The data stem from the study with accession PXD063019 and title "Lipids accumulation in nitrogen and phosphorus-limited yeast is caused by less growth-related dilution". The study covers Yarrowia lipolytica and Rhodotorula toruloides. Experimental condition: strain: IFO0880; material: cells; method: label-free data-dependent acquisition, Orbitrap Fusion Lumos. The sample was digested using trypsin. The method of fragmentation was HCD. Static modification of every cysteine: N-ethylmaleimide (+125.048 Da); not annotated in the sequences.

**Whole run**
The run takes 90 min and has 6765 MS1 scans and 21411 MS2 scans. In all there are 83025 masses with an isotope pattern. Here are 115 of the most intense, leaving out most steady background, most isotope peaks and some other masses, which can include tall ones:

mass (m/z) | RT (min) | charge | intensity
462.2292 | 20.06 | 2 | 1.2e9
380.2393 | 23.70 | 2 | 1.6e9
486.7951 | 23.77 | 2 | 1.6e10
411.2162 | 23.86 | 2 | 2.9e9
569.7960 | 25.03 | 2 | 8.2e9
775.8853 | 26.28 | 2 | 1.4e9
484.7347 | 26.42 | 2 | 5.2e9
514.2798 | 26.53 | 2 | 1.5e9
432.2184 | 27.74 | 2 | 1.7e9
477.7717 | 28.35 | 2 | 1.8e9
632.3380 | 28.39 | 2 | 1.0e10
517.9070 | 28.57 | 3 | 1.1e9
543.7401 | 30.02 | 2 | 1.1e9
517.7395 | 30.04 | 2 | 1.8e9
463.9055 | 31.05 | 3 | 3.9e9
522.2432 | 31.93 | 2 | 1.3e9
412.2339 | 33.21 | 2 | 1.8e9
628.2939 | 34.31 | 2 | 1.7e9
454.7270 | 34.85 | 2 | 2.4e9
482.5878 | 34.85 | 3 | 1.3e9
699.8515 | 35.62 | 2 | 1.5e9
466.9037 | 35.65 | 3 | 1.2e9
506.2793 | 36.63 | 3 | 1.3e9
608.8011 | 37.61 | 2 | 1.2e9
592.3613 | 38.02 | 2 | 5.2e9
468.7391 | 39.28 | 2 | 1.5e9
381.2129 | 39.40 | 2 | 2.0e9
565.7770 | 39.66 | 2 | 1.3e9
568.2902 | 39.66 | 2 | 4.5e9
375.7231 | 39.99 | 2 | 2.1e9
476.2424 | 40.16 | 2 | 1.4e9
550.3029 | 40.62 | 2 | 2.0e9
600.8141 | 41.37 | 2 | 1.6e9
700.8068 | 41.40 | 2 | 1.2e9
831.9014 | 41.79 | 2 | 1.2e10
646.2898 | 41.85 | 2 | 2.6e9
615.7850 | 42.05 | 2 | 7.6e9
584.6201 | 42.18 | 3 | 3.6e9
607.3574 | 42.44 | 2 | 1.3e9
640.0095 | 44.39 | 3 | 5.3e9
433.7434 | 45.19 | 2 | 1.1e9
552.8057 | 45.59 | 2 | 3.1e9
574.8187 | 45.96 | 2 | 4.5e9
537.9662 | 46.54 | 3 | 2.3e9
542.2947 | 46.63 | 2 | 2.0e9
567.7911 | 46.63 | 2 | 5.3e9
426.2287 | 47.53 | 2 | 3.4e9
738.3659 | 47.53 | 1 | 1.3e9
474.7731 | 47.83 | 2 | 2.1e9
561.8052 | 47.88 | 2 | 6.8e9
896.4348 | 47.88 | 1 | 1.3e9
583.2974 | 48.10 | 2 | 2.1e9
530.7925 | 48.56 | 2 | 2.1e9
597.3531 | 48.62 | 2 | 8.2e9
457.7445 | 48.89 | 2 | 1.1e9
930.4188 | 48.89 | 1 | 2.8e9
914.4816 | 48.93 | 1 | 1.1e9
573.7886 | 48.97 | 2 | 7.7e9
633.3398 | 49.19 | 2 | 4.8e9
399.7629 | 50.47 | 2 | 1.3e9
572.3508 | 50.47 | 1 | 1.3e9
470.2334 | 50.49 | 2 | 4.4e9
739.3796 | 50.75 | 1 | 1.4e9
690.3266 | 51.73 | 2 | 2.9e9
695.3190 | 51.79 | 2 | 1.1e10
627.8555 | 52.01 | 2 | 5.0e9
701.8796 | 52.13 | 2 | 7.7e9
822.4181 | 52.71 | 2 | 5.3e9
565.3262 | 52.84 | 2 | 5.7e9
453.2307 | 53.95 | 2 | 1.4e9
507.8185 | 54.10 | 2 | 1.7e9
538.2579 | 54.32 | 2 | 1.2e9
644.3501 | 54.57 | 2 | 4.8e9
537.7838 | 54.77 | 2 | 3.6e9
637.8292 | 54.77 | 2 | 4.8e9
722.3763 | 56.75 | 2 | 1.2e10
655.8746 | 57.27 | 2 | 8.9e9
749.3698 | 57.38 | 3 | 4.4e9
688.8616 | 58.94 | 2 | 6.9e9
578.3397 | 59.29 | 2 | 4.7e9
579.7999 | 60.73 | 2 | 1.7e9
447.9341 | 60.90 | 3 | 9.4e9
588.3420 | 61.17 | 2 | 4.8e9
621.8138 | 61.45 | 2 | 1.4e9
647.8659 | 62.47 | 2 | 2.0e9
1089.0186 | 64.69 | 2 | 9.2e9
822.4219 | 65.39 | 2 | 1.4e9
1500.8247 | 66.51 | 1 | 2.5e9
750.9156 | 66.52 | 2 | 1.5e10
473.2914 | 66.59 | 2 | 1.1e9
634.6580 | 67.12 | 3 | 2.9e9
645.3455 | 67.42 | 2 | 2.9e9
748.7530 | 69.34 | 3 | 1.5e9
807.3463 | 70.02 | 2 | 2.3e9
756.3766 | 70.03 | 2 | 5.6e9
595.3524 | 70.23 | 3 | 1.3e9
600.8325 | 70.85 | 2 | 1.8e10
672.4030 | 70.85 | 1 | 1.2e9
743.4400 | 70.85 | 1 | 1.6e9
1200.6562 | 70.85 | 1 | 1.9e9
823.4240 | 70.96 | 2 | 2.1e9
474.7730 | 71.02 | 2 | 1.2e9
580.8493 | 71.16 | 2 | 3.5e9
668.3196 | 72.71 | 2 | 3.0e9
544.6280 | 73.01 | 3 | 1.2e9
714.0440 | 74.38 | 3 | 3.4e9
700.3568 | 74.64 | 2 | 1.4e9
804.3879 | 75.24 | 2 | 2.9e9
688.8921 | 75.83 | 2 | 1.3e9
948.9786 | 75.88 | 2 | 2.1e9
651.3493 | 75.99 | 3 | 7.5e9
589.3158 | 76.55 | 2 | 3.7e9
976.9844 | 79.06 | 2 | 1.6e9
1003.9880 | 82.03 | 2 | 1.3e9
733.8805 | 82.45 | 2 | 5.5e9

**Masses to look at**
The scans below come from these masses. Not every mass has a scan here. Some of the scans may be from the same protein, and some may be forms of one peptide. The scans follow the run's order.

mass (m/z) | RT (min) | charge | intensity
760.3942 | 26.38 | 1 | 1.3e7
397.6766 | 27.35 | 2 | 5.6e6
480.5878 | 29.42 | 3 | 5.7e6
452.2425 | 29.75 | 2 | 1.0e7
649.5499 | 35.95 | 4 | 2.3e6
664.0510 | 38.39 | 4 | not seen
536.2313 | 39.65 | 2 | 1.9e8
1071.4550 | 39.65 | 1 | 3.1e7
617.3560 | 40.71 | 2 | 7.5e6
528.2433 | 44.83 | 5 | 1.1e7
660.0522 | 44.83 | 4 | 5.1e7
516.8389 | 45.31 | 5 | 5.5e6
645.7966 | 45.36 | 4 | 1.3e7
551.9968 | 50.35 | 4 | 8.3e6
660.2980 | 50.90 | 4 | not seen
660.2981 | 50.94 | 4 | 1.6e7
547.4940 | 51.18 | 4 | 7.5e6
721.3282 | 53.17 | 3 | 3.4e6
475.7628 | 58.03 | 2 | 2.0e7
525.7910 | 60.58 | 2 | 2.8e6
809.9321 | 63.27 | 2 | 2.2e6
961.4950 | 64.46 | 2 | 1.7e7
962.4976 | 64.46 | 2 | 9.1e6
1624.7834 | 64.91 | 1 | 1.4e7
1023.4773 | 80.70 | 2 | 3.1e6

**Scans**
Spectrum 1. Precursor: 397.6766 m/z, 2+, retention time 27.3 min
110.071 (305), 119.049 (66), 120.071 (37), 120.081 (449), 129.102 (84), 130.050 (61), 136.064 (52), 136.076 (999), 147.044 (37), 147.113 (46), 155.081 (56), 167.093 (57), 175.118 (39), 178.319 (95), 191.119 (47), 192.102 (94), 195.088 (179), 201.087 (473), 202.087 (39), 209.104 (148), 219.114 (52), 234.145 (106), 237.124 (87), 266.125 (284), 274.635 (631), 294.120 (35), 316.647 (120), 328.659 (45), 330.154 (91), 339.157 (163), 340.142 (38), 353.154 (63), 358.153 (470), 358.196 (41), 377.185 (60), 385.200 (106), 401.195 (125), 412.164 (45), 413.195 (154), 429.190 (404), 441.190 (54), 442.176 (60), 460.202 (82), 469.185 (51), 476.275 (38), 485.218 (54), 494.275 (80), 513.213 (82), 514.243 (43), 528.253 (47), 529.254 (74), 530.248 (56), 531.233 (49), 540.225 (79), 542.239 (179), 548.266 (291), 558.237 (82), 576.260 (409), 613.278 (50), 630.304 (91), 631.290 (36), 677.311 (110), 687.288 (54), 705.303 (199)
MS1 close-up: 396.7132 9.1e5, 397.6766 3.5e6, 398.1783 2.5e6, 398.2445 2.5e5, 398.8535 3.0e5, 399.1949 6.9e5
Fragment ions: [(136.08, "Y immonium"), (201.09, "y2-H2O+"), (358.15, "b3+"), (120.08, "F immonium"), (576.26, "b5+"), (429.19, "b4+"), (110.07, "H immonium"), (548.27, "a5+"), (266.13, "internal-GHA"), (705.30, "b6+"), (195.09, "internal-GH"), (413.20, "internal-GHAF"), (209.10, "internal-HA"), (401.20, "a4+"), (677.31, "a6+"), (330.15, "a3+"), (353.15, "b6++"), (167.09, "internal-GH-CO"), (485.22, "internal-HAFE"), (687.29, "b6-H2O+"), (219.11, "internal-AF"), (613.28, "y6-H2O+"), (191.12, "internal-AF-CO"), (340.14, "b3-H2O+"), (631.29, "y6+")]
Likeliest peptide: YGHAFEA
Reliability: fairly high
Alternatives: none

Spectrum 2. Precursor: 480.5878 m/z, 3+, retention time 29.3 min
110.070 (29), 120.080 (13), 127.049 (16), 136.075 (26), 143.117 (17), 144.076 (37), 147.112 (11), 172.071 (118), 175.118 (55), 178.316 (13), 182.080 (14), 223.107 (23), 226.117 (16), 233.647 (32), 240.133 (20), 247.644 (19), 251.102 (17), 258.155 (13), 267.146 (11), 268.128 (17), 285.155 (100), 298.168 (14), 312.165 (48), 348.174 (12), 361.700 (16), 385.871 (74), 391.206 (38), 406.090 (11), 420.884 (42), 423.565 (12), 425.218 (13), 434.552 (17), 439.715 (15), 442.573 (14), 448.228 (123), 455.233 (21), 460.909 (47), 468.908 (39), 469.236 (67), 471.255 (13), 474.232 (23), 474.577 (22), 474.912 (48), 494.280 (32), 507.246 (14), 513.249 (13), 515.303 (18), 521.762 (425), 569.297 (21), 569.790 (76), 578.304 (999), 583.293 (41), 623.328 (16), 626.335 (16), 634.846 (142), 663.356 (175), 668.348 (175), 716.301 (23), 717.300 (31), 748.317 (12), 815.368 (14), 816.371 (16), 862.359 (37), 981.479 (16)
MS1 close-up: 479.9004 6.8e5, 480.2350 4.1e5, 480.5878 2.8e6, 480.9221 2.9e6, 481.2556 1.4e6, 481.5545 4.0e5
Fragment ions: [(578.30, "y9++"), (521.76, "y8++"), (663.36, "y11++"), (634.85, "y10++"), (448.23, "y7++"), (172.07, "b2+"), (285.16, "b3+"), (569.79, "y9-NH3++"), (385.87, "y9+++"), (175.12, "y1+"), (474.91, "p-NH3+++"), (391.21, "y6++"), (144.08, "a2+"), (110.07, "H immonium"), (569.30, "y9-H2O++"), (515.30, "y4+"), (268.13, "b3-NH3+"), (626.34, "y5-H2O+"), (439.72, "y7-NH3++"), (442.57, "y11+++"), (513.25, "y8-NH3++"), (258.16, "y4++"), (120.08, "F immonium"), (423.57, "y10+++"), (267.15, "b3-H2O+")]
Likeliest peptide: NGILFNHESPRR
Reliability: high
Alternatives: none

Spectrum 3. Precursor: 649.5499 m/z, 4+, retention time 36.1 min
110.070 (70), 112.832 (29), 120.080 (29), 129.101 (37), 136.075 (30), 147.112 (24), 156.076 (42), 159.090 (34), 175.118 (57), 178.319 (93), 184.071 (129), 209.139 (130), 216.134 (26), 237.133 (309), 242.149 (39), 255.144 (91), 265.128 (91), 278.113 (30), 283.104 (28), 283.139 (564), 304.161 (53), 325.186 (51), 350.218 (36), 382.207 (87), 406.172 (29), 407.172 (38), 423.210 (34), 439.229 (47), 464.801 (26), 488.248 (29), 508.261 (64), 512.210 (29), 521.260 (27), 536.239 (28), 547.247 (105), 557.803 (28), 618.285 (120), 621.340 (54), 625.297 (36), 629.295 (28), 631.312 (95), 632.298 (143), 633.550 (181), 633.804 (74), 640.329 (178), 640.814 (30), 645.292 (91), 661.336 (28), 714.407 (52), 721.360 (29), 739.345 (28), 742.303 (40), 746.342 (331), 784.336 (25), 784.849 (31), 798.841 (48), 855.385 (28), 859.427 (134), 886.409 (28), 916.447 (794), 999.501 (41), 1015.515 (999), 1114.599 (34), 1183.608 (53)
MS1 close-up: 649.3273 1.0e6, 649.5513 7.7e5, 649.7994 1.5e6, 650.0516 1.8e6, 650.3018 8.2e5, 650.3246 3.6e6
Fragment ions: [(746.34, "b19+++"), (633.55, "p-CH4SO++++"), (645.29, "p-NH3++++"), (255.14, "y2-NH3+"), (633.80, "y11-NH3++"), (110.07, "H immonium"), (175.12, "y1+"), (798.84, "b14++"), (999.50, "y8+"), (742.30, "b13++"), (407.17, "b6++"), (625.30, "y5+"), (136.08, "Y immonium"), (278.11, "b2+"), (721.36, "y13++"), (488.25, "y4+"), (120.08, "F immonium"), (855.39, "b15++"), (739.35, "y6+"), (886.41, "y7+")]
Likeliest peptide: NYRESYGM[+15.9949]HASNGILFNHESPR
Reliability: high
Alternatives: none

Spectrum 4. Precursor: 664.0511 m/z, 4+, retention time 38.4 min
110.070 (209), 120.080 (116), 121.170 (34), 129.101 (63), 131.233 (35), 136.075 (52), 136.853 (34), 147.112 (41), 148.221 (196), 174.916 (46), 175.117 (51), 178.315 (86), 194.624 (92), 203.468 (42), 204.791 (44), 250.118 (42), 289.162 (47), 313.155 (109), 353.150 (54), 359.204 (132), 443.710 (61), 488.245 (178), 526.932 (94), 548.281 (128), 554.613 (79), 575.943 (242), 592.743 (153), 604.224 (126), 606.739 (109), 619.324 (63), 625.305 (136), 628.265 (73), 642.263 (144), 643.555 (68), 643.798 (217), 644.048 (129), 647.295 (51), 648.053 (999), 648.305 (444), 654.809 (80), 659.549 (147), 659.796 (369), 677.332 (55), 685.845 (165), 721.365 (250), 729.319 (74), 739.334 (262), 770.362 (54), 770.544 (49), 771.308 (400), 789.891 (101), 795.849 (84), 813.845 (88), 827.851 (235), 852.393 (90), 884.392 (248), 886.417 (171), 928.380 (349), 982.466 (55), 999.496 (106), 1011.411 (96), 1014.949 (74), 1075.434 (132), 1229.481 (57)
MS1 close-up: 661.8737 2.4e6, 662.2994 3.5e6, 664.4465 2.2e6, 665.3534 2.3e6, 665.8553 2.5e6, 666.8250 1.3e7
Fragment ions: [(648.05, "p-CH4SO++++"), (648.31, "p-CH4SO++++ 13C"), (771.31, "b13++"), (659.80, "p-NH3++++"), (928.38, "b7+"), (721.37, "y13++"), (884.39, "b15++"), (575.94, "y15+++"), (827.85, "b14++"), (110.07, "H immonium"), (488.25, "y4+"), (886.42, "y7+"), (685.85, "y12++"), (659.55, "p-H2O++++"), (642.26, "b10++"), (625.31, "y5+"), (359.20, "y3+"), (548.28, "y9-NH3++"), (120.08, "F immonium"), (606.74, "b9++"), (313.16, "y5++"), (999.50, "y8+"), (789.89, "y14++"), (1011.41, "b8-CH4SO+"), (526.93, "y14+++"), (1014.95, "b17++"), (443.71, "y7++"), (677.33, "y12-NH3++"), (982.47, "y8-NH3+"), (136.08, "Y immonium"), (175.12, "y1+"), (250.12, "a2+")]
Likeliest peptide: NYRESYDM[+15.9949]HASNGILFNHESPR
Reliability: high
Alternatives: none

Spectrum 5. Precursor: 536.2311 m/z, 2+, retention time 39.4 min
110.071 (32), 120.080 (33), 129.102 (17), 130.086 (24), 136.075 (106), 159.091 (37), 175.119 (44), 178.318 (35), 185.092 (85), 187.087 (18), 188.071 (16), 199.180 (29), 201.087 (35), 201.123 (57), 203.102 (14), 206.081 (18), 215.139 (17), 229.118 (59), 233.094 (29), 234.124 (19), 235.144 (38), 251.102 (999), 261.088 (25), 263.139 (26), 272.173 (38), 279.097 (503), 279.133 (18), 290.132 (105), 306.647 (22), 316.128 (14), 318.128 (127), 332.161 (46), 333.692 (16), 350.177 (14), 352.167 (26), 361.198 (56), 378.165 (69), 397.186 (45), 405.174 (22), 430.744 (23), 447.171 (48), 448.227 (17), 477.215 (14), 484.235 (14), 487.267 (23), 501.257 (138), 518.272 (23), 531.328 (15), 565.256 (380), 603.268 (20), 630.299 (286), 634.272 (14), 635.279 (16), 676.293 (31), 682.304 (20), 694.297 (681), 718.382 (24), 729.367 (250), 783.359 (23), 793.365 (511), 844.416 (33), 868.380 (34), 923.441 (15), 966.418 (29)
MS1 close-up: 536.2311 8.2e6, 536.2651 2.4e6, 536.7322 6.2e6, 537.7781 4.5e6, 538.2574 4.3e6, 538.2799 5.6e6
Fragment ions: [(251.10, "a2+"), (694.30, "y5+"), (793.37, "y6+"), (279.10, "b2+"), (565.26, "y4+"), (630.30, "y5-CH4SO+"), (729.37, "y6-CH4SO+"), (501.26, "y4-CH4SO+"), (136.08, "Y immonium"), (378.17, "b3+"), (229.12, "internal-VE"), (201.12, "internal-VE-CO"), (361.20, "y2+"), (397.19, "y6++"), (175.12, "y1+"), (235.14, "internal-YV-CO"), (159.09, "W immonium"), (676.29, "y5-H2O+"), (263.14, "internal-YV"), (261.09, "b2-H2O+")]
Likeliest peptide: DYVEGM[+15.9949]WR
Reliability: high
Alternatives: none

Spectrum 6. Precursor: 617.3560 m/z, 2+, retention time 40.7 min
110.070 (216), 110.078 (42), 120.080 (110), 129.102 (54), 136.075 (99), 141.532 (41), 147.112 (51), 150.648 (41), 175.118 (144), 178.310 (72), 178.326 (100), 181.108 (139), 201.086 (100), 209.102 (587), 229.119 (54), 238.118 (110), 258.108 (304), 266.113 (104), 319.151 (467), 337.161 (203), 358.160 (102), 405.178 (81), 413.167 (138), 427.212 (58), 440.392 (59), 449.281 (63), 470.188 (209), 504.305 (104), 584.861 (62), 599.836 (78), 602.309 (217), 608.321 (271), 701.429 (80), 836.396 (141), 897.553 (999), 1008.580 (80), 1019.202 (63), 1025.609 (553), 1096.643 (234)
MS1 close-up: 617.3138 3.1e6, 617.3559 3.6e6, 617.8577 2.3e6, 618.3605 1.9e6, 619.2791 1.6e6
Fragment ions: [(897.55, "y8+"), (209.10, "b2+"), (1025.61, "y9+"), (319.15, "b3-H2O+"), (1096.64, "y10+"), (110.07, "H immonium"), (337.16, "b3+"), (175.12, "y1+"), (181.11, "a2+"), (504.31, "y9-H2O++"), (701.43, "y6+"), (1008.58, "y9-NH3+"), (449.28, "y8++")]
Likeliest peptide: HAQPVTLAQLR
Reliability: high
Alternatives: none

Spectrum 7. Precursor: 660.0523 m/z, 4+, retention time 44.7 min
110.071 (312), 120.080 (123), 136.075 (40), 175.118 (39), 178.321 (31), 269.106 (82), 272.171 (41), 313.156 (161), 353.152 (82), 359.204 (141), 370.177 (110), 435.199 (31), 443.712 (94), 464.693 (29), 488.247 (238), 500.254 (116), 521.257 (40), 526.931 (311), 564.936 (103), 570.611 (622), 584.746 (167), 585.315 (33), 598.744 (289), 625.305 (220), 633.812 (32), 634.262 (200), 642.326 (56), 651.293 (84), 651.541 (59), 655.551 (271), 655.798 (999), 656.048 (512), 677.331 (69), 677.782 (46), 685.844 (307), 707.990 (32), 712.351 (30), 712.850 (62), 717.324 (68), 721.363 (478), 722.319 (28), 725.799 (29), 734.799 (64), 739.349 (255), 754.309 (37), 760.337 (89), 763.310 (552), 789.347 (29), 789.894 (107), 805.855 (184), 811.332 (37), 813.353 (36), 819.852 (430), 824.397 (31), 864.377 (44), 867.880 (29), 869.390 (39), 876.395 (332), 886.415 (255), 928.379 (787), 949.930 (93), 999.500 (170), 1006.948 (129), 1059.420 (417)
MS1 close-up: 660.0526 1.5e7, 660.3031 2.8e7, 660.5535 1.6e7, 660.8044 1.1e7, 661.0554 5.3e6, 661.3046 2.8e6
Compared with scan 4, this peptide measures about 16.00 Da lighter. Shared peaks include scan 4's y5++, y7+, y7++, y8+, y12++, y13++, y14++ and y14+++. Shifted by that mass, divided by the ion's charge: that scan's b9++ to 598.74, b10++ to 634.26, b13++ to 763.31, b14++ to 819.85, b15++ to 876.40.
Fragment ions: [(655.80, "p-NH3++++"), (928.38, "b7+"), (570.61, "y15+++"), (763.31, "b13++"), (656.05, "p-NH3++++ 13C"), (721.36, "y13++"), (819.85, "b14++"), (1059.42, "b8+"), (876.40, "b15++"), (110.07, "H immonium"), (526.93, "y14+++"), (685.84, "y12++"), (598.74, "b9++"), (655.55, "p-H2O++++"), (886.42, "y7+"), (739.35, "y6+"), (488.25, "y4+"), (625.31, "y5+"), (634.26, "b10++"), (999.50, "y8+"), (313.16, "y5++"), (359.20, "y3+"), (1006.95, "b17++"), (120.08, "F immonium"), (500.25, "y8++"), (370.18, "y6++"), (789.89, "y14++"), (443.71, "y7++"), (949.93, "b16++"), (760.34, "b19+++"), (269.11, "internal-MH"), (677.33, "y12-NH3++"), (717.32, "b18+++"), (734.80, "b12++"), (712.85, "y13-NH3++"), (642.33, "y11++"), (677.78, "b11++"), (272.17, "y2+"), (136.08, "Y immonium"), (869.39, "y7-NH3+"), (175.12, "y1+"), (811.33, "b14-NH3++"), (754.31, "b13-H2O++"), (813.35, "b6+"), (633.81, "y11-NH3++"), (435.20, "y7-NH3++"), (712.35, "y13-H2O++"), (867.88, "b15-NH3++"), (464.69, "b7++"), (789.35, "b20+++"), (725.80, "b12-H2O++"), (722.32, "y6-NH3+")]
Likeliest peptide: NYRESYDMHASNGILFNHESPR
Reliability: high
Alternatives: none

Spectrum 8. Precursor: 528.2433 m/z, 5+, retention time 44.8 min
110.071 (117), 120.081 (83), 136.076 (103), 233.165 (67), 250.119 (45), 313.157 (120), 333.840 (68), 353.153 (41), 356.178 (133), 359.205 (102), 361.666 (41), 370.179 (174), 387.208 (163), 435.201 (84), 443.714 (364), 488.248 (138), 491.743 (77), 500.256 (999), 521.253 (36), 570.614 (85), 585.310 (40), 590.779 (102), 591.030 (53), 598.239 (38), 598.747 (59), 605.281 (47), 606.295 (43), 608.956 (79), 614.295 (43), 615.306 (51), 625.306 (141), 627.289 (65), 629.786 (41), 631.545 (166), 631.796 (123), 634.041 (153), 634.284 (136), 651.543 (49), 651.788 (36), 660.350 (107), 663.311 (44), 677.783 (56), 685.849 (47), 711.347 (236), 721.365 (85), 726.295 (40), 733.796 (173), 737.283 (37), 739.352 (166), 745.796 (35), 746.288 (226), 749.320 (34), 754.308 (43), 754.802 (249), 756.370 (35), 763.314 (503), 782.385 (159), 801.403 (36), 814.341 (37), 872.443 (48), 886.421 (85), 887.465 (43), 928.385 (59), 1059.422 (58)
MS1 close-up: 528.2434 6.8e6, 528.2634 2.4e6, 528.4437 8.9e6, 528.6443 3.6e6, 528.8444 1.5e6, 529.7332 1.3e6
Same neutral mass as scan 7, in a different charge state and at about the same time. Shared peaks include that scan's y6+, y6++, y7+, y7++, y8++, y12++, y13++ and y15+++.
Fragment ions: [(500.26, "y8++"), (763.31, "b13++"), (443.71, "y7++"), (754.80, "b13-NH3++"), (370.18, "y6++"), (739.35, "y6+"), (625.31, "y5+"), (488.25, "y4+"), (313.16, "y5++"), (110.07, "H immonium"), (136.08, "Y immonium"), (359.21, "y3+"), (570.61, "y15+++"), (886.42, "y7+"), (721.37, "y13++"), (435.20, "y7-NH3++"), (120.08, "F immonium"), (608.96, "y16+++"), (491.74, "y8-NH3++"), (333.84, "y8+++"), (598.75, "b9++"), (928.39, "b7+"), (1059.42, "b8+"), (677.78, "b11++"), (685.85, "y12++"), (250.12, "a2+"), (663.31, "y17+++"), (754.31, "b13-H2O++"), (361.67, "y6-NH3++"), (726.30, "b12-NH3++"), (585.31, "y10++")]
Likeliest peptide: NYRESYDMHASNGILFNHESPR
Reliability: high
Alternatives: none

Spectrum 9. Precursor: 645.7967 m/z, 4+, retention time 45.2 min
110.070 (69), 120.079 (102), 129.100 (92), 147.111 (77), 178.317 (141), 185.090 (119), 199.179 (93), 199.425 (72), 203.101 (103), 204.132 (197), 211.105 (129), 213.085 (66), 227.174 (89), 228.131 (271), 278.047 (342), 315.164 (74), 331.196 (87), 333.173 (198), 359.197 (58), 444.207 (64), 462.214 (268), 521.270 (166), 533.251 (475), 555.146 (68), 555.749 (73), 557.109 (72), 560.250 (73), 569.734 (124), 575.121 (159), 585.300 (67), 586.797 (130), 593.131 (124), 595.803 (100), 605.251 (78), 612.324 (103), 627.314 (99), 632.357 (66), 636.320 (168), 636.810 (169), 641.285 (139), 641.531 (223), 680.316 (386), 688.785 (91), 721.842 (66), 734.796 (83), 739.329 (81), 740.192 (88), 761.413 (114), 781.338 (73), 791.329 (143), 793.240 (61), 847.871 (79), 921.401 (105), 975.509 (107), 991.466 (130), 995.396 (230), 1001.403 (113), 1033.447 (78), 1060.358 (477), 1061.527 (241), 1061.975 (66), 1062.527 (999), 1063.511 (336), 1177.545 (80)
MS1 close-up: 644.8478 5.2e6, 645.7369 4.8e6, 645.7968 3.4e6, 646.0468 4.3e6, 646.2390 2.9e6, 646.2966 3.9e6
Relative to scan 3, this peptide measures about 15.01 Da lighter. The peaks in common include that scan's y6+. Moved by the same mass, divided by the ion's charge: that scan's b13++ to 734.80, b14++ to 791.33, b15++ to 847.87.
Fragment ions: [(641.53, "p-NH3++++"), (791.33, "b14++"), (641.29, "p-H2O++++"), (569.73, "b9++"), (1001.40, "b8+"), (921.40, "b16++"), (120.08, "F immonium"), (734.80, "b13++"), (739.33, "y6+"), (847.87, "b15++"), (605.25, "b10++"), (110.07, "H immonium"), (585.30, "y10++"), (721.84, "y13++"), (359.20, "y3+")]
Likeliest peptide: NYRESYGMHASN[+0.9840]GILFNHESPR
Reliability: fairly high
Alternatives: none

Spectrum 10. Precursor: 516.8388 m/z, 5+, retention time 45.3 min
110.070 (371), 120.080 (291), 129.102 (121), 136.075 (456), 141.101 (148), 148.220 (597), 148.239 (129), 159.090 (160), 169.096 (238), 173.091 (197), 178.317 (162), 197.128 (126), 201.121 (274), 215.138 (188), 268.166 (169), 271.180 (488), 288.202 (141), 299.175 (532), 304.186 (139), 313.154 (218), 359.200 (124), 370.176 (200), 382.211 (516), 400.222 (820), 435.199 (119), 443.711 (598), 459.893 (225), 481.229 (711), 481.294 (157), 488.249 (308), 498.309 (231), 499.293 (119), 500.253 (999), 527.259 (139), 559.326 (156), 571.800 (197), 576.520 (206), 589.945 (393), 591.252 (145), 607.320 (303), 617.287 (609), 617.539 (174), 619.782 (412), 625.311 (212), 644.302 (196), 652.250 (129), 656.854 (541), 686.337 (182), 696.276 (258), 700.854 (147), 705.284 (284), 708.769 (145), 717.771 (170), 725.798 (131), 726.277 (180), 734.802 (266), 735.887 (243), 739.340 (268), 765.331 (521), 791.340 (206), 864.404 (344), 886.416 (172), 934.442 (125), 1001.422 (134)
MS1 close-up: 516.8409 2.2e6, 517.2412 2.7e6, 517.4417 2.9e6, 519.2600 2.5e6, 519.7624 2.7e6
Same neutral mass as scan 9, in a different charge state and at about the same time. Recurring here: that scan's b8+, b13++, b14++, y3+ and y6+.
Fragment ions: [(500.25, "y8++"), (443.71, "y7++"), (136.08, "Y immonium"), (589.95, "y16+++"), (110.07, "H immonium"), (488.25, "y4+"), (120.08, "F immonium"), (739.34, "y6+"), (734.80, "b13++"), (313.15, "y5++"), (625.31, "y5+"), (791.34, "b14++"), (370.18, "y6++"), (644.30, "y17+++"), (686.34, "y12++"), (726.28, "b13-NH3++"), (886.42, "y7+"), (527.26, "y14+++"), (1001.42, "b8+"), (725.80, "b13-H2O++"), (359.20, "y3+"), (435.20, "y7-NH3++")]
Likeliest peptide: NYRESYGMHASN[+0.9840]GILFNHESPR
Reliability: medium
Alternatives: N[+0.9840]YRESYGMHASNGILFNHESPR, very low

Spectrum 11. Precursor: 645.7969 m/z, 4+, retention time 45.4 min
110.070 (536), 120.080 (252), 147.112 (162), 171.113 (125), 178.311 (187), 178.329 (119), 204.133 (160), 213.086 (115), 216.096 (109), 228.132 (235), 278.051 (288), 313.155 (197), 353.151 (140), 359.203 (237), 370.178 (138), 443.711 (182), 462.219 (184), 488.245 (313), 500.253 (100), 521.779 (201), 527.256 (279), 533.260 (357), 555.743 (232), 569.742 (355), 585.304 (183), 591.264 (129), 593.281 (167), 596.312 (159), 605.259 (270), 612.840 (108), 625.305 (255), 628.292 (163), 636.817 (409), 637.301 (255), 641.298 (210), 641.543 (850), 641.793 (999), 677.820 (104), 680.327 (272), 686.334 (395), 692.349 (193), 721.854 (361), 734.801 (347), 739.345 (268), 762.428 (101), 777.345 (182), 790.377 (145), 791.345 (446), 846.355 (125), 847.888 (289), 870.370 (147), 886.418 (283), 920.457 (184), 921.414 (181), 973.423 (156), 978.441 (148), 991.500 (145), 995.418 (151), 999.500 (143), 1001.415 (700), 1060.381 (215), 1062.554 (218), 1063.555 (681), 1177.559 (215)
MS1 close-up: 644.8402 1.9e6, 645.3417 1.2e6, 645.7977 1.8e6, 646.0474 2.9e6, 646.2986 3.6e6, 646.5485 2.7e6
Same precursor as scan 9 and at about the same time. Recurring here: scan 9's b13++, b14++, b15++, b16++, y3+, y6+, y10++ and y13++.
Fragment ions: [(641.79, "p-NH3++++ 13C"), (641.54, "p-NH3++++"), (1001.42, "b8+"), (110.07, "H immonium"), (791.35, "b14++"), (686.33, "y12++"), (721.85, "y13++"), (569.74, "b9++"), (734.80, "b13++"), (488.25, "y4+"), (847.89, "b15++"), (886.42, "y7+"), (527.26, "y14+++"), (605.26, "b10++"), (739.35, "y6+"), (625.31, "y5+"), (120.08, "F immonium"), (359.20, "y3+"), (641.30, "p-H2O++++"), (313.16, "y5++"), (585.30, "y10++"), (443.71, "y7++"), (921.41, "b16++"), (973.42, "a8+"), (978.44, "b17++"), (870.37, "b7+"), (790.38, "y14++"), (999.50, "y8+"), (370.18, "y6++"), (171.11, "internal-GI"), (677.82, "y12-NH3++"), (500.25, "y8++")]
Likeliest peptide: NYRESYGMHASN[+0.9840]GILFNHESPR
Reliability: fairly high
Alternatives: none

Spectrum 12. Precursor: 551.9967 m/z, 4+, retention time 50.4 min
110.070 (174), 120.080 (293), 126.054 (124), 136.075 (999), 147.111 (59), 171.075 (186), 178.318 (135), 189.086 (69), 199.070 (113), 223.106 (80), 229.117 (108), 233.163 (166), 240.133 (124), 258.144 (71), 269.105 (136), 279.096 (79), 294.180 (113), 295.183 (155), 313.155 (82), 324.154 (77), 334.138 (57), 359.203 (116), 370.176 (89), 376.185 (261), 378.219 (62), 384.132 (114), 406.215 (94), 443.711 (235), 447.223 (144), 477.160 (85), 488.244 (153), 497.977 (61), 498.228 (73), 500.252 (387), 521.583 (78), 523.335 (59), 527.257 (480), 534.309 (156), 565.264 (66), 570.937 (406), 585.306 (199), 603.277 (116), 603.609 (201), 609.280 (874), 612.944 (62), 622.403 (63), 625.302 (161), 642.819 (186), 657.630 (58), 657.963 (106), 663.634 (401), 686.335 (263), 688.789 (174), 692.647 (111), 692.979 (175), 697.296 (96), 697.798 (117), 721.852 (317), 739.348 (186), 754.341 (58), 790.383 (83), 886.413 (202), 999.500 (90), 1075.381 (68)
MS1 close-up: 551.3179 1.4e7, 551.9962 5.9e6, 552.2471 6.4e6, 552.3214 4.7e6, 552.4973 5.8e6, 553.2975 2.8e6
Against scan 7, the neutral mass is about 432.22 Da lighter. Shared peaks include that scan's y5+, y5++, y6+, y6++, y7+, y7++, y8+ and y8++.
Fragment ions: [(136.08, "Y immonium"), (609.28, "y16+++"), (527.26, "y14+++"), (570.94, "y15+++"), (663.63, "y17+++"), (500.25, "y8++"), (721.85, "y13++"), (120.08, "F immonium"), (686.34, "y12++"), (443.71, "y7++"), (886.41, "y7+"), (585.31, "y10++"), (642.82, "y11++"), (739.35, "y6+"), (692.98, "y18+++ 13C"), (110.07, "H immonium"), (625.30, "y5+"), (488.24, "y4+"), (269.11, "internal-MH"), (359.20, "y3+"), (384.13, "internal-DMH"), (199.07, "b2-H2O+"), (692.65, "y18+++"), (999.50, "y8+"), (370.18, "y6++"), (477.16, "b4-H2O+"), (790.38, "y14++"), (313.16, "y5++"), (279.10, "internal-YD"), (498.23, "y17++++ 13C"), (189.09, "a2+"), (1075.38, "b10-H2O+"), (497.98, "y17++++")]
Likeliest peptide: ESYDMHASN[+0.9840]GILFNHESPR
Reliability: high
Alternatives: none

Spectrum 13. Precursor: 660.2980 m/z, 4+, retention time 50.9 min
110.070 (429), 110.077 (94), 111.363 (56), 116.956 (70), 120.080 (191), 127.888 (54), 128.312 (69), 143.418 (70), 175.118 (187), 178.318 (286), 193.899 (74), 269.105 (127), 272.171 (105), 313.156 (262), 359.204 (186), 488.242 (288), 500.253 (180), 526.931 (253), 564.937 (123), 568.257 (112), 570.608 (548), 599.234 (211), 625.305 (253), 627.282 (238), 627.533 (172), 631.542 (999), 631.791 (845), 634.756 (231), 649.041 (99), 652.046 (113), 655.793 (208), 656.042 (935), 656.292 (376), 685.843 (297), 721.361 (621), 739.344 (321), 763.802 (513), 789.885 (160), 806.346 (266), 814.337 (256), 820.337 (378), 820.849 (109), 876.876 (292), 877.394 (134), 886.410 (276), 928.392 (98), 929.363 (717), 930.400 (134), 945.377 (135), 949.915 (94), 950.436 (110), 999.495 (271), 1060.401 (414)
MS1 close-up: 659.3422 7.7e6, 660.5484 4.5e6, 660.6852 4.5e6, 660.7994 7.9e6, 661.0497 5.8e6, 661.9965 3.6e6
Against scan 8, the neutral mass is about 0.98 Da heavier. Recurring here: scan 8's y5+, y5++, y6+, y7+, y8++, y12++, y13++ and y15+++. Moved by the same mass, divided by the ion's charge: that scan's b7+ to 929.36, b8+ to 1060.40, b9++ to 599.23, b13++ to 763.80.
Fragment ions: [(631.54, "y21++++"), (656.04, "p-NH3++++"), (631.79, "y21++++ 13C"), (929.36, "b7+"), (721.36, "y13++"), (570.61, "y15+++"), (763.80, "b13++"), (110.07, "H immonium"), (1060.40, "b8+"), (820.34, "b14++"), (656.29, "p-NH3++++ 13C"), (739.34, "y6+"), (685.84, "y12++"), (876.88, "b15++"), (488.24, "y4+"), (886.41, "y7+"), (999.50, "y8+"), (313.16, "y5++"), (814.34, "b6+"), (526.93, "y14+++"), (625.31, "y5+"), (634.76, "b10++"), (599.23, "b9++"), (655.79, "p-H2O++++"), (120.08, "F immonium"), (175.12, "y1+"), (359.20, "y3+"), (500.25, "y8++"), (789.89, "y14++"), (269.11, "internal-MH"), (272.17, "y2+")]
Likeliest peptide: N[+0.9840]YRESYDMHASNGILFNHESPR
Reliability: fairly high
Alternatives: none

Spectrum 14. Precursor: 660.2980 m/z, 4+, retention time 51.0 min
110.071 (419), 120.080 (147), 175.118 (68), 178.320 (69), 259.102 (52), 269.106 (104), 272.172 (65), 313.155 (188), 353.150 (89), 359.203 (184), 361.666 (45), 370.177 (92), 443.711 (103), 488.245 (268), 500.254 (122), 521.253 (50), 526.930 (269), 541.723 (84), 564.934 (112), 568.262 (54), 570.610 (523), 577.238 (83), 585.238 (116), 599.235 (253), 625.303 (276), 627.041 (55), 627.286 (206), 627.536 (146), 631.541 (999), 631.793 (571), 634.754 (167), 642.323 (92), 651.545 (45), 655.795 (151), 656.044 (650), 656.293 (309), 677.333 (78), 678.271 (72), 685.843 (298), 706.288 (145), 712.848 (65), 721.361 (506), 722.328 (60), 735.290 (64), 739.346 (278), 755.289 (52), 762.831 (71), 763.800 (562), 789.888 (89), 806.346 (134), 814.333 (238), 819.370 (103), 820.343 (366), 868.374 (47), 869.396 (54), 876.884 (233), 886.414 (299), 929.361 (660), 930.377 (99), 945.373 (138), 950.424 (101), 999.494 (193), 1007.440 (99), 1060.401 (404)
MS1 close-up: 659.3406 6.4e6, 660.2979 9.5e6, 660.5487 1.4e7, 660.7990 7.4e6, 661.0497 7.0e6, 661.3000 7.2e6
Same precursor as scan 13 and at about the same time. Shared peaks include that scan's y8+, y8++, y12++, y13++, y14++, y14+++, y15+++ and y21++++.
Fragment ions: [(631.54, "y21++++"), (929.36, "b7+"), (656.04, "p-NH3++++"), (631.79, "y21++++ 13C"), (763.80, "b13++"), (570.61, "y15+++"), (721.36, "y13++"), (110.07, "H immonium"), (1060.40, "b8+"), (820.34, "b14++"), (656.29, "p-NH3++++ 13C"), (886.41, "y7+"), (685.84, "y12++"), (739.35, "y6+"), (625.30, "y5+"), (526.93, "y14+++"), (488.25, "y4+"), (599.24, "b9++"), (814.33, "b6+"), (876.88, "b15++"), (999.49, "y8+"), (313.16, "y5++"), (359.20, "y3+"), (634.75, "b10++"), (655.80, "p-H2O++++"), (120.08, "F immonium"), (500.25, "y8++"), (269.11, "internal-MH"), (443.71, "y7++"), (950.42, "b16++"), (1007.44, "b17++"), (642.32, "y11++"), (370.18, "y6++"), (789.89, "y14++"), (677.33, "y12-NH3++"), (678.27, "b11++"), (175.12, "y1+"), (272.17, "y2+"), (712.85, "y13-NH3++"), (735.29, "b12++"), (869.40, "y7-NH3+"), (755.29, "b13-NH3++"), (259.10, "internal-SNG"), (868.37, "b15-NH3++"), (361.67, "y6-NH3++")]
Likeliest peptide: N[+0.9840]YRESYDMHASNGILFNHESPR
Reliability: fairly high
Alternatives: none

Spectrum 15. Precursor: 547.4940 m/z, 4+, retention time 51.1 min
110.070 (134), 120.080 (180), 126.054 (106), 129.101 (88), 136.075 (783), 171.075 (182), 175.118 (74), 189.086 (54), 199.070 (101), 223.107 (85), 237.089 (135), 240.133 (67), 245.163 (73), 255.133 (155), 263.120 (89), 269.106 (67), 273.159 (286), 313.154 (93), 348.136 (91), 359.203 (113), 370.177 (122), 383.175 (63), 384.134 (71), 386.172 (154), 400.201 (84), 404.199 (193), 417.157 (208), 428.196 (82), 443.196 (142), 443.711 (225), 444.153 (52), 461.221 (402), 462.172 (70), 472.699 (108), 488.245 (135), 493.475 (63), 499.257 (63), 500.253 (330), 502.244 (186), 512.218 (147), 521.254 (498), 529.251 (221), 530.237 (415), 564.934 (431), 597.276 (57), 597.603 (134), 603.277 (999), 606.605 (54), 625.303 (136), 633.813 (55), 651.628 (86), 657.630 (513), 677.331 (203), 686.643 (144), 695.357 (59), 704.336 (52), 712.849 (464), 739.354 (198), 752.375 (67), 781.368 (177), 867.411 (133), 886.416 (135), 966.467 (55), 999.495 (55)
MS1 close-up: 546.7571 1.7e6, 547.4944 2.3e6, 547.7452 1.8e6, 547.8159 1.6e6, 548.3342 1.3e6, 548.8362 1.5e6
Relative to scan 12, the neutral mass is about 18.01 Da lighter. The peaks in common include that scan's y4+, y5+, y5++, y6++, y7+, y7++, y8+ and y8++. Moved by the same mass, divided by the ion's charge: scan 12's y11++ to 633.81, y12++ to 677.33, y13++ to 712.85, y14+++ to 521.25, y15+++ to 564.93.
Fragment ions: [(603.28, "y16+++"), (136.08, "Y immonium"), (657.63, "y17+++"), (521.25, "y14+++"), (712.85, "y13++"), (564.93, "y15+++"), (500.25, "y8++"), (443.71, "y7++"), (677.33, "y12++"), (120.08, "F immonium"), (686.64, "y18+++"), (625.30, "y5+"), (886.42, "y7+"), (488.25, "y4+"), (110.07, "H immonium"), (370.18, "y6++"), (359.20, "y3+"), (199.07, "b2-H2O+"), (313.15, "y5++"), (175.12, "y1+"), (384.13, "internal-DMH"), (269.11, "internal-MH"), (493.48, "y17++++"), (999.50, "y8+"), (633.81, "y11++"), (189.09, "a2+"), (704.34, "y13-NH3++")]
Likeliest peptide: ESYDMHASN[-17.0265]GILFNHESPR
Reliability: medium
Alternatives: none

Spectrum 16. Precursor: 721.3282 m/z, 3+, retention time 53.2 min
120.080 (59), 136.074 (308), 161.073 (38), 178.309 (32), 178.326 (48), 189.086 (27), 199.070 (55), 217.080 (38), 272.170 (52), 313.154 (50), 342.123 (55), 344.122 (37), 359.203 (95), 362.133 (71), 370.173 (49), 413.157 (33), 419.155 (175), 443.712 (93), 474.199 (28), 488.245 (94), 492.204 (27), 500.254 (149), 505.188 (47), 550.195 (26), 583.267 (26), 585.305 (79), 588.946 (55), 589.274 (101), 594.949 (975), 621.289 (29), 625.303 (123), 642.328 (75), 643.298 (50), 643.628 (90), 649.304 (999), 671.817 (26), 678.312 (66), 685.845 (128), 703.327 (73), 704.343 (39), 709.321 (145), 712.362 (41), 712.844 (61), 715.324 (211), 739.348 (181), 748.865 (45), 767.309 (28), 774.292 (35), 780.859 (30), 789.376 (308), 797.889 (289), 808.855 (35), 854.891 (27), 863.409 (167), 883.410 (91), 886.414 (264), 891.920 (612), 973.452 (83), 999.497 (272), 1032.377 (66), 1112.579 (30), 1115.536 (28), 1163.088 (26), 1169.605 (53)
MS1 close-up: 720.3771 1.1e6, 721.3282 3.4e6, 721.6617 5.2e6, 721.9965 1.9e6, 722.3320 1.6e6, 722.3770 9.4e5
Compared with scan 3, this peptide measures about 433.21 Da lighter. Recurring here: that scan's y4+, y5+, y6+, y7+ and y8+.
Fragment ions: [(649.30, "y17+++"), (594.95, "y16+++"), (891.92, "y16++"), (136.07, "Y immonium"), (999.50, "y8+"), (886.41, "y7+"), (715.32, "p-H2O+++"), (739.35, "y6+"), (419.16, "b4-H2O+"), (863.41, "y15++"), (500.25, "y8++"), (685.85, "y12++"), (625.30, "y5+"), (359.20, "y3+"), (488.25, "y4+"), (443.71, "y7++"), (883.41, "y16-NH3++"), (973.45, "y17++"), (585.31, "y10++"), (642.33, "y11++"), (362.13, "b3-H2O+"), (678.31, "y18+++"), (1032.38, "b10-H2O+"), (712.84, "y13-NH3++"), (120.08, "F immonium"), (199.07, "b2-H2O+"), (342.12, "internal-GM[+15.9949]H"), (1169.61, "y10+"), (272.17, "y2+"), (313.15, "y5++"), (370.17, "y6++"), (505.19, "internal-YGM[+15.9949]H"), (712.36, "y13-H2O++"), (217.08, "b2+"), (774.29, "b7-H2O+"), (413.16, "internal-GM[+15.9949]HA"), (1112.58, "y9+"), (854.89, "y15-NH3++"), (189.09, "a2+")]
Likeliest peptide: ESYGM[+15.9949]HASNGILFNHESPR
Reliability: medium
Alternatives: ESYGMH[+15.9949]ASNGILFNHESPR, very low

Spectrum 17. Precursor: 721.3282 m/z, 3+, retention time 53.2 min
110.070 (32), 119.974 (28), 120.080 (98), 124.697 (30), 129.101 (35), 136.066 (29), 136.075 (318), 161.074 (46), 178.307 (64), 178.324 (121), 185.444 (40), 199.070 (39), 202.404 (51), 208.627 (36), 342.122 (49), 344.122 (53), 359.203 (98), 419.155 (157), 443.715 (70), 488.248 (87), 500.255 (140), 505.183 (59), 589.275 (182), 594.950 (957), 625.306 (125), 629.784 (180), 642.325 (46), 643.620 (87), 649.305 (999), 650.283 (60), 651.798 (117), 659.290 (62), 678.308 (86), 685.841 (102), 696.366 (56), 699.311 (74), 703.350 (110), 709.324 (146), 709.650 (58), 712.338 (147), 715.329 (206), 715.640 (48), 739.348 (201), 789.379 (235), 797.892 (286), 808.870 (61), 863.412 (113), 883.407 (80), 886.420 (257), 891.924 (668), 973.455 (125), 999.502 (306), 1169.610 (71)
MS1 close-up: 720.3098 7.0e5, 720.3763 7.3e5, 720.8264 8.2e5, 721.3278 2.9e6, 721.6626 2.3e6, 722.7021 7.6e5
Relative to scan 3, the neutral mass is about 433.21 Da lighter. Recurring here: that scan's y4+, y5+, y6+, y7+ and y8+.
Fragment ions: [(649.31, "y17+++"), (594.95, "y16+++"), (891.92, "y16++"), (136.08, "Y immonium"), (999.50, "y8+"), (886.42, "y7+"), (715.33, "p-H2O+++"), (739.35, "y6+"), (629.78, "b12-H2O++"), (419.16, "b4-H2O+"), (500.26, "y8++"), (973.46, "y17++"), (625.31, "y5+"), (863.41, "y15++"), (685.84, "y12++"), (359.20, "y3+"), (120.08, "F immonium"), (488.25, "y4+"), (883.41, "y16-NH3++"), (1169.61, "y10+"), (443.72, "y7++"), (342.12, "internal-GM[+15.9949]H"), (642.33, "y11++"), (199.07, "b2-H2O+"), (110.07, "H immonium")]
Likeliest peptide: ESYGM[+15.9949]HASNGILFNHESPR
Reliability: fairly high
Alternatives: none

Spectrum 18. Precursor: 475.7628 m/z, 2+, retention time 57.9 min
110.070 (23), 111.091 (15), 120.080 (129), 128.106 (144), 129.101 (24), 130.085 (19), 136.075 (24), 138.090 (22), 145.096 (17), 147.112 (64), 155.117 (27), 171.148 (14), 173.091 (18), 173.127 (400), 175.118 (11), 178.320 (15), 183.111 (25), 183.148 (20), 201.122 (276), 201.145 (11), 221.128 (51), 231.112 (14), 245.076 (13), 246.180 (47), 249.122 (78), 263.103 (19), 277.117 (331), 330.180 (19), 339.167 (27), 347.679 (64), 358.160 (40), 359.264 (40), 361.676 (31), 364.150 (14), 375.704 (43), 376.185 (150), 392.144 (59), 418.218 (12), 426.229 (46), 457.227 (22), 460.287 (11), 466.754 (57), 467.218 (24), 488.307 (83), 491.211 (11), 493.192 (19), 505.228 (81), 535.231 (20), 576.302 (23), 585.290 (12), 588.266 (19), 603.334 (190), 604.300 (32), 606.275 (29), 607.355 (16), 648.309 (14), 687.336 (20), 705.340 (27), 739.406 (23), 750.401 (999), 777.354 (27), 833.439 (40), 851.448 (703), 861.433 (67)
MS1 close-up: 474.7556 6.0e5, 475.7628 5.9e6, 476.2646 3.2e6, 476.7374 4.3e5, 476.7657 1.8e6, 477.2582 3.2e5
Fragment ions: [(750.40, "y6+"), (851.45, "y7+"), (173.13, "a2+"), (201.12, "b2+"), (603.33, "y5+"), (120.08, "F immonium"), (488.31, "y4+"), (505.23, "internal-FDEL"), (249.12, "internal-TF"), (147.11, "y1+"), (392.14, "internal-FDE"), (466.75, "p-H2O++"), (221.13, "internal-TF-CO"), (246.18, "y2+"), (426.23, "y7++"), (375.70, "y6++"), (359.26, "y3+"), (358.16, "internal-DEL"), (833.44, "y7-H2O+"), (705.34, "b6+"), (183.11, "b2-H2O+"), (129.10, "y1-H2O+"), (457.23, "internal-DELV"), (687.34, "b6-H2O+"), (330.18, "b3-H2O+"), (130.09, "y1-NH3+"), (493.19, "internal-TFDE"), (263.10, "internal-FD"), (364.15, "internal-TFD"), (231.11, "internal-TF-H2O"), (245.08, "internal-DE")]
Likeliest peptide: VTFDELVK
Reliability: high
Alternatives: none

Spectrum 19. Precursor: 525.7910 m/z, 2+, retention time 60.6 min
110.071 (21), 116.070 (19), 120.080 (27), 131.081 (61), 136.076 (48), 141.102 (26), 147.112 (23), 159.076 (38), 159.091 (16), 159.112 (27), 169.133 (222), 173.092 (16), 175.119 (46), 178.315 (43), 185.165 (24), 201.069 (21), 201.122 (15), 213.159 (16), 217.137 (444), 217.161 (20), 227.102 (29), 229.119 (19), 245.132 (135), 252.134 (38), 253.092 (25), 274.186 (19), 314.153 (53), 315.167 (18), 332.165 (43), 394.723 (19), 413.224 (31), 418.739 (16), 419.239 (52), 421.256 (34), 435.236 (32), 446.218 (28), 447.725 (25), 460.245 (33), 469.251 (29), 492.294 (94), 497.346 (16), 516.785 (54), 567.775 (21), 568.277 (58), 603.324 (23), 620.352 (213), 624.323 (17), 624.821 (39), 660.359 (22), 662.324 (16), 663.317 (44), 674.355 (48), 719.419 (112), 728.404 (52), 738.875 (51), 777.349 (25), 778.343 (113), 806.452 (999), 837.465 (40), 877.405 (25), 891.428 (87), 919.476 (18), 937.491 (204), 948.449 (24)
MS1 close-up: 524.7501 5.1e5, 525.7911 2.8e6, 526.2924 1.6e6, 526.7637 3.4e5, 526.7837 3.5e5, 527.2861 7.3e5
Fragment ions: [(806.45, "y7+"), (217.14, "a2+"), (620.35, "y5+"), (937.49, "y8+"), (245.13, "b2+"), (719.42, "y6+"), (492.29, "y4+"), (516.79, "p-H2O++"), (314.15, "b3-H2O+"), (175.12, "y1+"), (332.17, "b3+"), (421.26, "y3+"), (460.25, "y8-H2O++"), (413.22, "b4-H2O+"), (469.25, "y8++"), (120.08, "F immonium"), (603.32, "y5-NH3+"), (394.72, "y7-H2O++"), (274.19, "y2+"), (315.17, "internal-SVQ"), (919.48, "y8-H2O+")]
Likeliest peptide: IMSVQAFVR
Reliability: high
Alternatives: none

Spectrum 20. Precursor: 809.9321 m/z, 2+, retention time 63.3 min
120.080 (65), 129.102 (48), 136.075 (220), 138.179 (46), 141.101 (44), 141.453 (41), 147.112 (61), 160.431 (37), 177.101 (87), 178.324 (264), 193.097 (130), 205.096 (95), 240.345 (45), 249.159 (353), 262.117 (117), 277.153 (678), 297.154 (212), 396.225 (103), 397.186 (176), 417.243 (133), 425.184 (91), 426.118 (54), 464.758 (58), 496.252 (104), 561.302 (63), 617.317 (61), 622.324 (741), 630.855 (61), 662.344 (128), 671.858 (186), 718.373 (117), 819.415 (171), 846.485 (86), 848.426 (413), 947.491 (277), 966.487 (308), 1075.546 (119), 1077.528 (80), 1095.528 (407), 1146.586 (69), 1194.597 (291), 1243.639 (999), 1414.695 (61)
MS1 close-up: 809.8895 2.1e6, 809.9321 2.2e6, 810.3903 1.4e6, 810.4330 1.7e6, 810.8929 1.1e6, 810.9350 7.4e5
Fragment ions: [(1243.64, "y12+"), (622.32, "y12++"), (277.15, "b2+"), (848.43, "y8+"), (249.16, "a2+"), (947.49, "y9+"), (136.08, "Y immonium"), (297.15, "internal-PAQ"), (671.86, "y13++"), (662.34, "y7+"), (1075.55, "y10+"), (396.23, "internal-VPAQ"), (1146.59, "y11+"), (561.30, "y6+"), (147.11, "y1+"), (129.10, "y1-H2O+")]
Likeliest peptide: LYVPAQVWTTQGGAK
Reliability: high
Alternatives: none

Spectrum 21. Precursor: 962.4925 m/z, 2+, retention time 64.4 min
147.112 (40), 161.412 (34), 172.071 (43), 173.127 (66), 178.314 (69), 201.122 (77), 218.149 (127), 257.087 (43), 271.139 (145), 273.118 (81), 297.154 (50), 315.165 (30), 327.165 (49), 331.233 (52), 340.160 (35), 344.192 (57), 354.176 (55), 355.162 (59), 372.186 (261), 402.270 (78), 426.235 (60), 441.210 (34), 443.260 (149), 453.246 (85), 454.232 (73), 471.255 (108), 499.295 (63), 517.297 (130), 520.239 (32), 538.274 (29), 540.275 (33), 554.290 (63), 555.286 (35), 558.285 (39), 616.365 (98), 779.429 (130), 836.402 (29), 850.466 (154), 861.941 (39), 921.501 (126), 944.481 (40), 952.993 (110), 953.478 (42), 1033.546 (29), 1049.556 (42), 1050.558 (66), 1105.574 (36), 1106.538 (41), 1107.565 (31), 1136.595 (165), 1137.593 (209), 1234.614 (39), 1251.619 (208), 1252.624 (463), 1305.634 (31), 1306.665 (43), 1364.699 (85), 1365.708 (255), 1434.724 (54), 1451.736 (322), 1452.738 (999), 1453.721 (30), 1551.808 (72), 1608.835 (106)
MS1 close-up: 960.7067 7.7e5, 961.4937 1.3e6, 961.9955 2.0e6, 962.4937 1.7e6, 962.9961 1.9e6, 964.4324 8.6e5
Fragment ions: [(1452.74, "y14+ 13C"), (1252.62, "y12+ 13C"), (1451.74, "y14+"), (372.19, "b4+"), (1365.71, "y13+ 13C"), (1137.59, "y11+ 13C"), (1251.62, "y12+"), (1136.60, "y11+"), (850.47, "y8+"), (443.26, "a5+"), (271.14, "internal-NGV"), (779.43, "y7+"), (517.30, "y5+"), (218.15, "y2+"), (921.50, "y9+"), (471.26, "b5+"), (616.37, "y6+"), (1364.70, "y13+"), (453.25, "b5-H2O+"), (273.12, "internal-TNG"), (402.27, "y4+"), (201.12, "b2+"), (454.23, "b5-NH3+"), (1050.56, "y10+ 13C"), (173.13, "a2+"), (355.16, "b4-NH3+"), (344.19, "a4+"), (354.18, "b4-H2O+"), (331.23, "y3+"), (297.15, "b3-H2O+"), (172.07, "internal-NG"), (1049.56, "y10+"), (147.11, "y1+"), (558.29, "b6+"), (540.28, "b6-H2O+"), (315.17, "b3+")]
Likeliest peptide: VTNGVSLDSQAAYVDAIAK with an M+2 precursor
Reliability: fairly high
Alternatives: none

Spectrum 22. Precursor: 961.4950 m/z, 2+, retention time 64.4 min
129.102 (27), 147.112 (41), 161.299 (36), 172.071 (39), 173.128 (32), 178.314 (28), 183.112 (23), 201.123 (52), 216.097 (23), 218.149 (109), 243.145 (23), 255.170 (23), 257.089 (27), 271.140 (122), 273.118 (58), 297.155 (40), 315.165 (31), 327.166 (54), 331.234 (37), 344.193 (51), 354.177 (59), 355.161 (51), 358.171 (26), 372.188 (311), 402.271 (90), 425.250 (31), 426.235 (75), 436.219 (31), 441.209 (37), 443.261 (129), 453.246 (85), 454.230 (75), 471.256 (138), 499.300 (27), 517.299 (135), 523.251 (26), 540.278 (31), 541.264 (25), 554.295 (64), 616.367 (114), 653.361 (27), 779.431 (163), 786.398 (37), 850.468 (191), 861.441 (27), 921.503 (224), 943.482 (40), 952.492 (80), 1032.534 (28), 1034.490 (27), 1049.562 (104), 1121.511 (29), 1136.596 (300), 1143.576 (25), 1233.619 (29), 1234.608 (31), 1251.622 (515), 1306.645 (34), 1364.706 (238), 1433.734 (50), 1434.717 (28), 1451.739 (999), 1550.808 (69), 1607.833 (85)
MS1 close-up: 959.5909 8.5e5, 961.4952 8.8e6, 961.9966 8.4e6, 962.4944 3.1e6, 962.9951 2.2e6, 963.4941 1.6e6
Fragment ions: [(1451.74, "y14+"), (1251.62, "y12+"), (372.19, "b4+"), (1136.60, "y11+"), (1364.71, "y13+"), (921.50, "y9+"), (850.47, "y8+"), (779.43, "y7+"), (471.26, "b5+"), (517.30, "y5+"), (443.26, "a5+"), (271.14, "internal-NGV"), (616.37, "y6+"), (218.15, "y2+"), (1049.56, "y10+"), (402.27, "y4+"), (1607.83, "y16+"), (453.25, "b5-H2O+"), (952.49, "p-H2O++"), (454.23, "b5-NH3+"), (1550.81, "y15+"), (354.18, "b4-H2O+"), (273.12, "internal-TNG"), (201.12, "b2+"), (355.16, "b4-NH3+"), (344.19, "a4+"), (1433.73, "y14-H2O+"), (147.11, "y1+"), (297.16, "b3-H2O+"), (172.07, "internal-NG"), (331.23, "y3+"), (786.40, "b8+"), (173.13, "a2+"), (315.17, "b3+"), (540.28, "b6-H2O+"), (1233.62, "y12-H2O+"), (1032.53, "y10-NH3+"), (1434.72, "y14-NH3+"), (129.10, "y1-H2O+"), (861.44, "y17++"), (653.36, "b7-H2O+"), (358.17, "internal-NGVS"), (541.26, "b6-NH3+"), (183.11, "b2-H2O+"), (216.10, "internal-TN")]
Likeliest peptide: VTNGVSLDSQAAYVDAIAK
Reliability: high
Alternatives: none

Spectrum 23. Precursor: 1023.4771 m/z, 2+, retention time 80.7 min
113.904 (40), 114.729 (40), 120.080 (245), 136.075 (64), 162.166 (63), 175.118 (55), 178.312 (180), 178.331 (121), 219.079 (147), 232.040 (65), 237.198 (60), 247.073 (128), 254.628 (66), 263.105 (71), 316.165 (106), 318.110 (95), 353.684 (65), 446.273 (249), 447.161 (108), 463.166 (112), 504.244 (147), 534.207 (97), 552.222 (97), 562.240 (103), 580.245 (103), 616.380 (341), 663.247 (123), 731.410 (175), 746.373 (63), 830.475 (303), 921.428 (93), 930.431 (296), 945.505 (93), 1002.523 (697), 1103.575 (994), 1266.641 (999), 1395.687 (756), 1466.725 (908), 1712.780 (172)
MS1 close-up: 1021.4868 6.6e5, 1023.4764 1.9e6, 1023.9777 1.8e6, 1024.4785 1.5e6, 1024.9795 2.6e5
Fragment ions: [(1266.64, "y12+"), (1103.58, "y11+"), (1466.73, "y14+"), (1395.69, "y13+"), (1002.52, "y10+"), (616.38, "y6+"), (830.48, "y8+"), (930.43, "y17++"), (446.27, "y4+"), (120.08, "F immonium"), (731.41, "y7+"), (1712.78, "y16+"), (219.08, "internal-DM-CO"), (247.07, "internal-DM"), (316.17, "b3-H2O+"), (562.24, "b5-H2O+"), (580.25, "b5+"), (318.11, "internal-DMA"), (945.51, "y9+"), (921.43, "y17-H2O++"), (263.11, "internal-FD"), (136.08, "Y immonium"), (175.12, "y1+")]
Likeliest peptide: VSFDMAEYTGDVDGLGTLR
Reliability: high
Alternatives: none

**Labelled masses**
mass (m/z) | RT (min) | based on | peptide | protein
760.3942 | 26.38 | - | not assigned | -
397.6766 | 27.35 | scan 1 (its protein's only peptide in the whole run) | YGHAFEA | Eukaryotic translation initiation factor 2 subunit alpha (A0A511KHB3) (rests on one peptide)
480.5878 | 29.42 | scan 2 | NGILFNHESPRR | GDP-mannose 4,6 dehydratase (A0A2S9ZYL1)
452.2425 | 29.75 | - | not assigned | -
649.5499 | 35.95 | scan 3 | NYRESYGM[+15.9949]HASNGILFNHESPR | a variant or close relative of GDP-mannose 4,6 dehydratase (A0A2S9ZYL1)
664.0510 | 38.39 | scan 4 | NYRESYDM[+15.9949]HASNGILFNHESPR | GDP-mannose 4,6 dehydratase (A0A2S9ZYL1)
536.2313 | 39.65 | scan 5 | DYVEGM[+15.9949]WR | GDP-mannose 4,6 dehydratase (A0A2S9ZYL1)
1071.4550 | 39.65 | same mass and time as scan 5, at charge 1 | DYVEGM[+15.9949]WR | GDP-mannose 4,6 dehydratase (A0A2S9ZYL1)
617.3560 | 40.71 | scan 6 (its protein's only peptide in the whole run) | HAQPVTLAQLR | Uncharacterized protein (A0A0K3CMB8) (rests on one peptide)
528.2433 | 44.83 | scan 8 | NYRESYDMHASNGILFNHESPR | GDP-mannose 4,6 dehydratase (A0A2S9ZYL1)
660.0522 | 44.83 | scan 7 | NYRESYDMHASNGILFNHESPR | GDP-mannose 4,6 dehydratase (A0A2S9ZYL1)
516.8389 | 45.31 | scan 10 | NYRESYGMHASN[+0.9840]GILFNHESPR (site uncertain) | a variant or close relative of GDP-mannose 4,6 dehydratase (A0A2S9ZYL1)
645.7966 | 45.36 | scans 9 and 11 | NYRESYGMHASN[+0.9840]GILFNHESPR | a variant or close relative of GDP-mannose 4,6 dehydratase (A0A2S9ZYL1)
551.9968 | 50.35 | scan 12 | ESYDMHASN[+0.9840]GILFNHESPR | GDP-mannose 4,6 dehydratase (A0A2S9ZYL1)
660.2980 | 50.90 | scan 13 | N[+0.9840]YRESYDMHASNGILFNHESPR | GDP-mannose 4,6 dehydratase (A0A2S9ZYL1)
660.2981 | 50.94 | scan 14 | N[+0.9840]YRESYDMHASNGILFNHESPR | GDP-mannose 4,6 dehydratase (A0A2S9ZYL1)
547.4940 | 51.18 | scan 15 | ESYDMHASN[-17.0265]GILFNHESPR (uncertain) | GDP-mannose 4,6 dehydratase (A0A2S9ZYL1), if the peptide is right
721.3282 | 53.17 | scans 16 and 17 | ESYGM[+15.9949]HASNGILFNHESPR | a variant or close relative of GDP-mannose 4,6 dehydratase (A0A2S9ZYL1)
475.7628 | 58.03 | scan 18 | VTFDELVK | GDP-mannose 4,6 dehydratase (A0A2S9ZYL1)
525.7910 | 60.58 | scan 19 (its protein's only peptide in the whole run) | IMSVQAFVR | Arrestin-like N-terminal domain-containing protein (A0A2T0AH72) (rests on one peptide)
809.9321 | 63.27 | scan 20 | LYVPAQVWTTQGGAK | MIT domain-containing protein (A0A0K3CCV5)
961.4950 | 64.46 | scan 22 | VTNGVSLDSQAAYVDAIAK | MIT domain-containing protein (A0A0K3CCV5)
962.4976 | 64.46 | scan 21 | VTNGVSLDSQAAYVDAIAK with an M+2 precursor | MIT domain-containing protein (A0A0K3CCV5)
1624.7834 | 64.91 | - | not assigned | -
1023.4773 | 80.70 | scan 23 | VSFDMAEYTGDVDGLGTLR | GDP-mannose 4,6 dehydratase (A0A2S9ZYL1)

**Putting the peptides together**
- Scans 2, 3, 4, 5, 7, 8, 9, 10, 11, 12, 13, 14, 16, 17, 18 and 23: 8 peptides of GDP-mannose 4,6 dehydratase (AAT19DRAFT_10989, A0A2S9ZYL1) or of its close relatives. Scan 15 may belong here too.
- Scans 20, 21 and 22: 2 peptides of MIT domain-containing protein (FGENESH: predicted gene_4.7, A0A0K3CCV5). These scans cover residues 1004-1018 and 1138-1156 of its 1239 residues.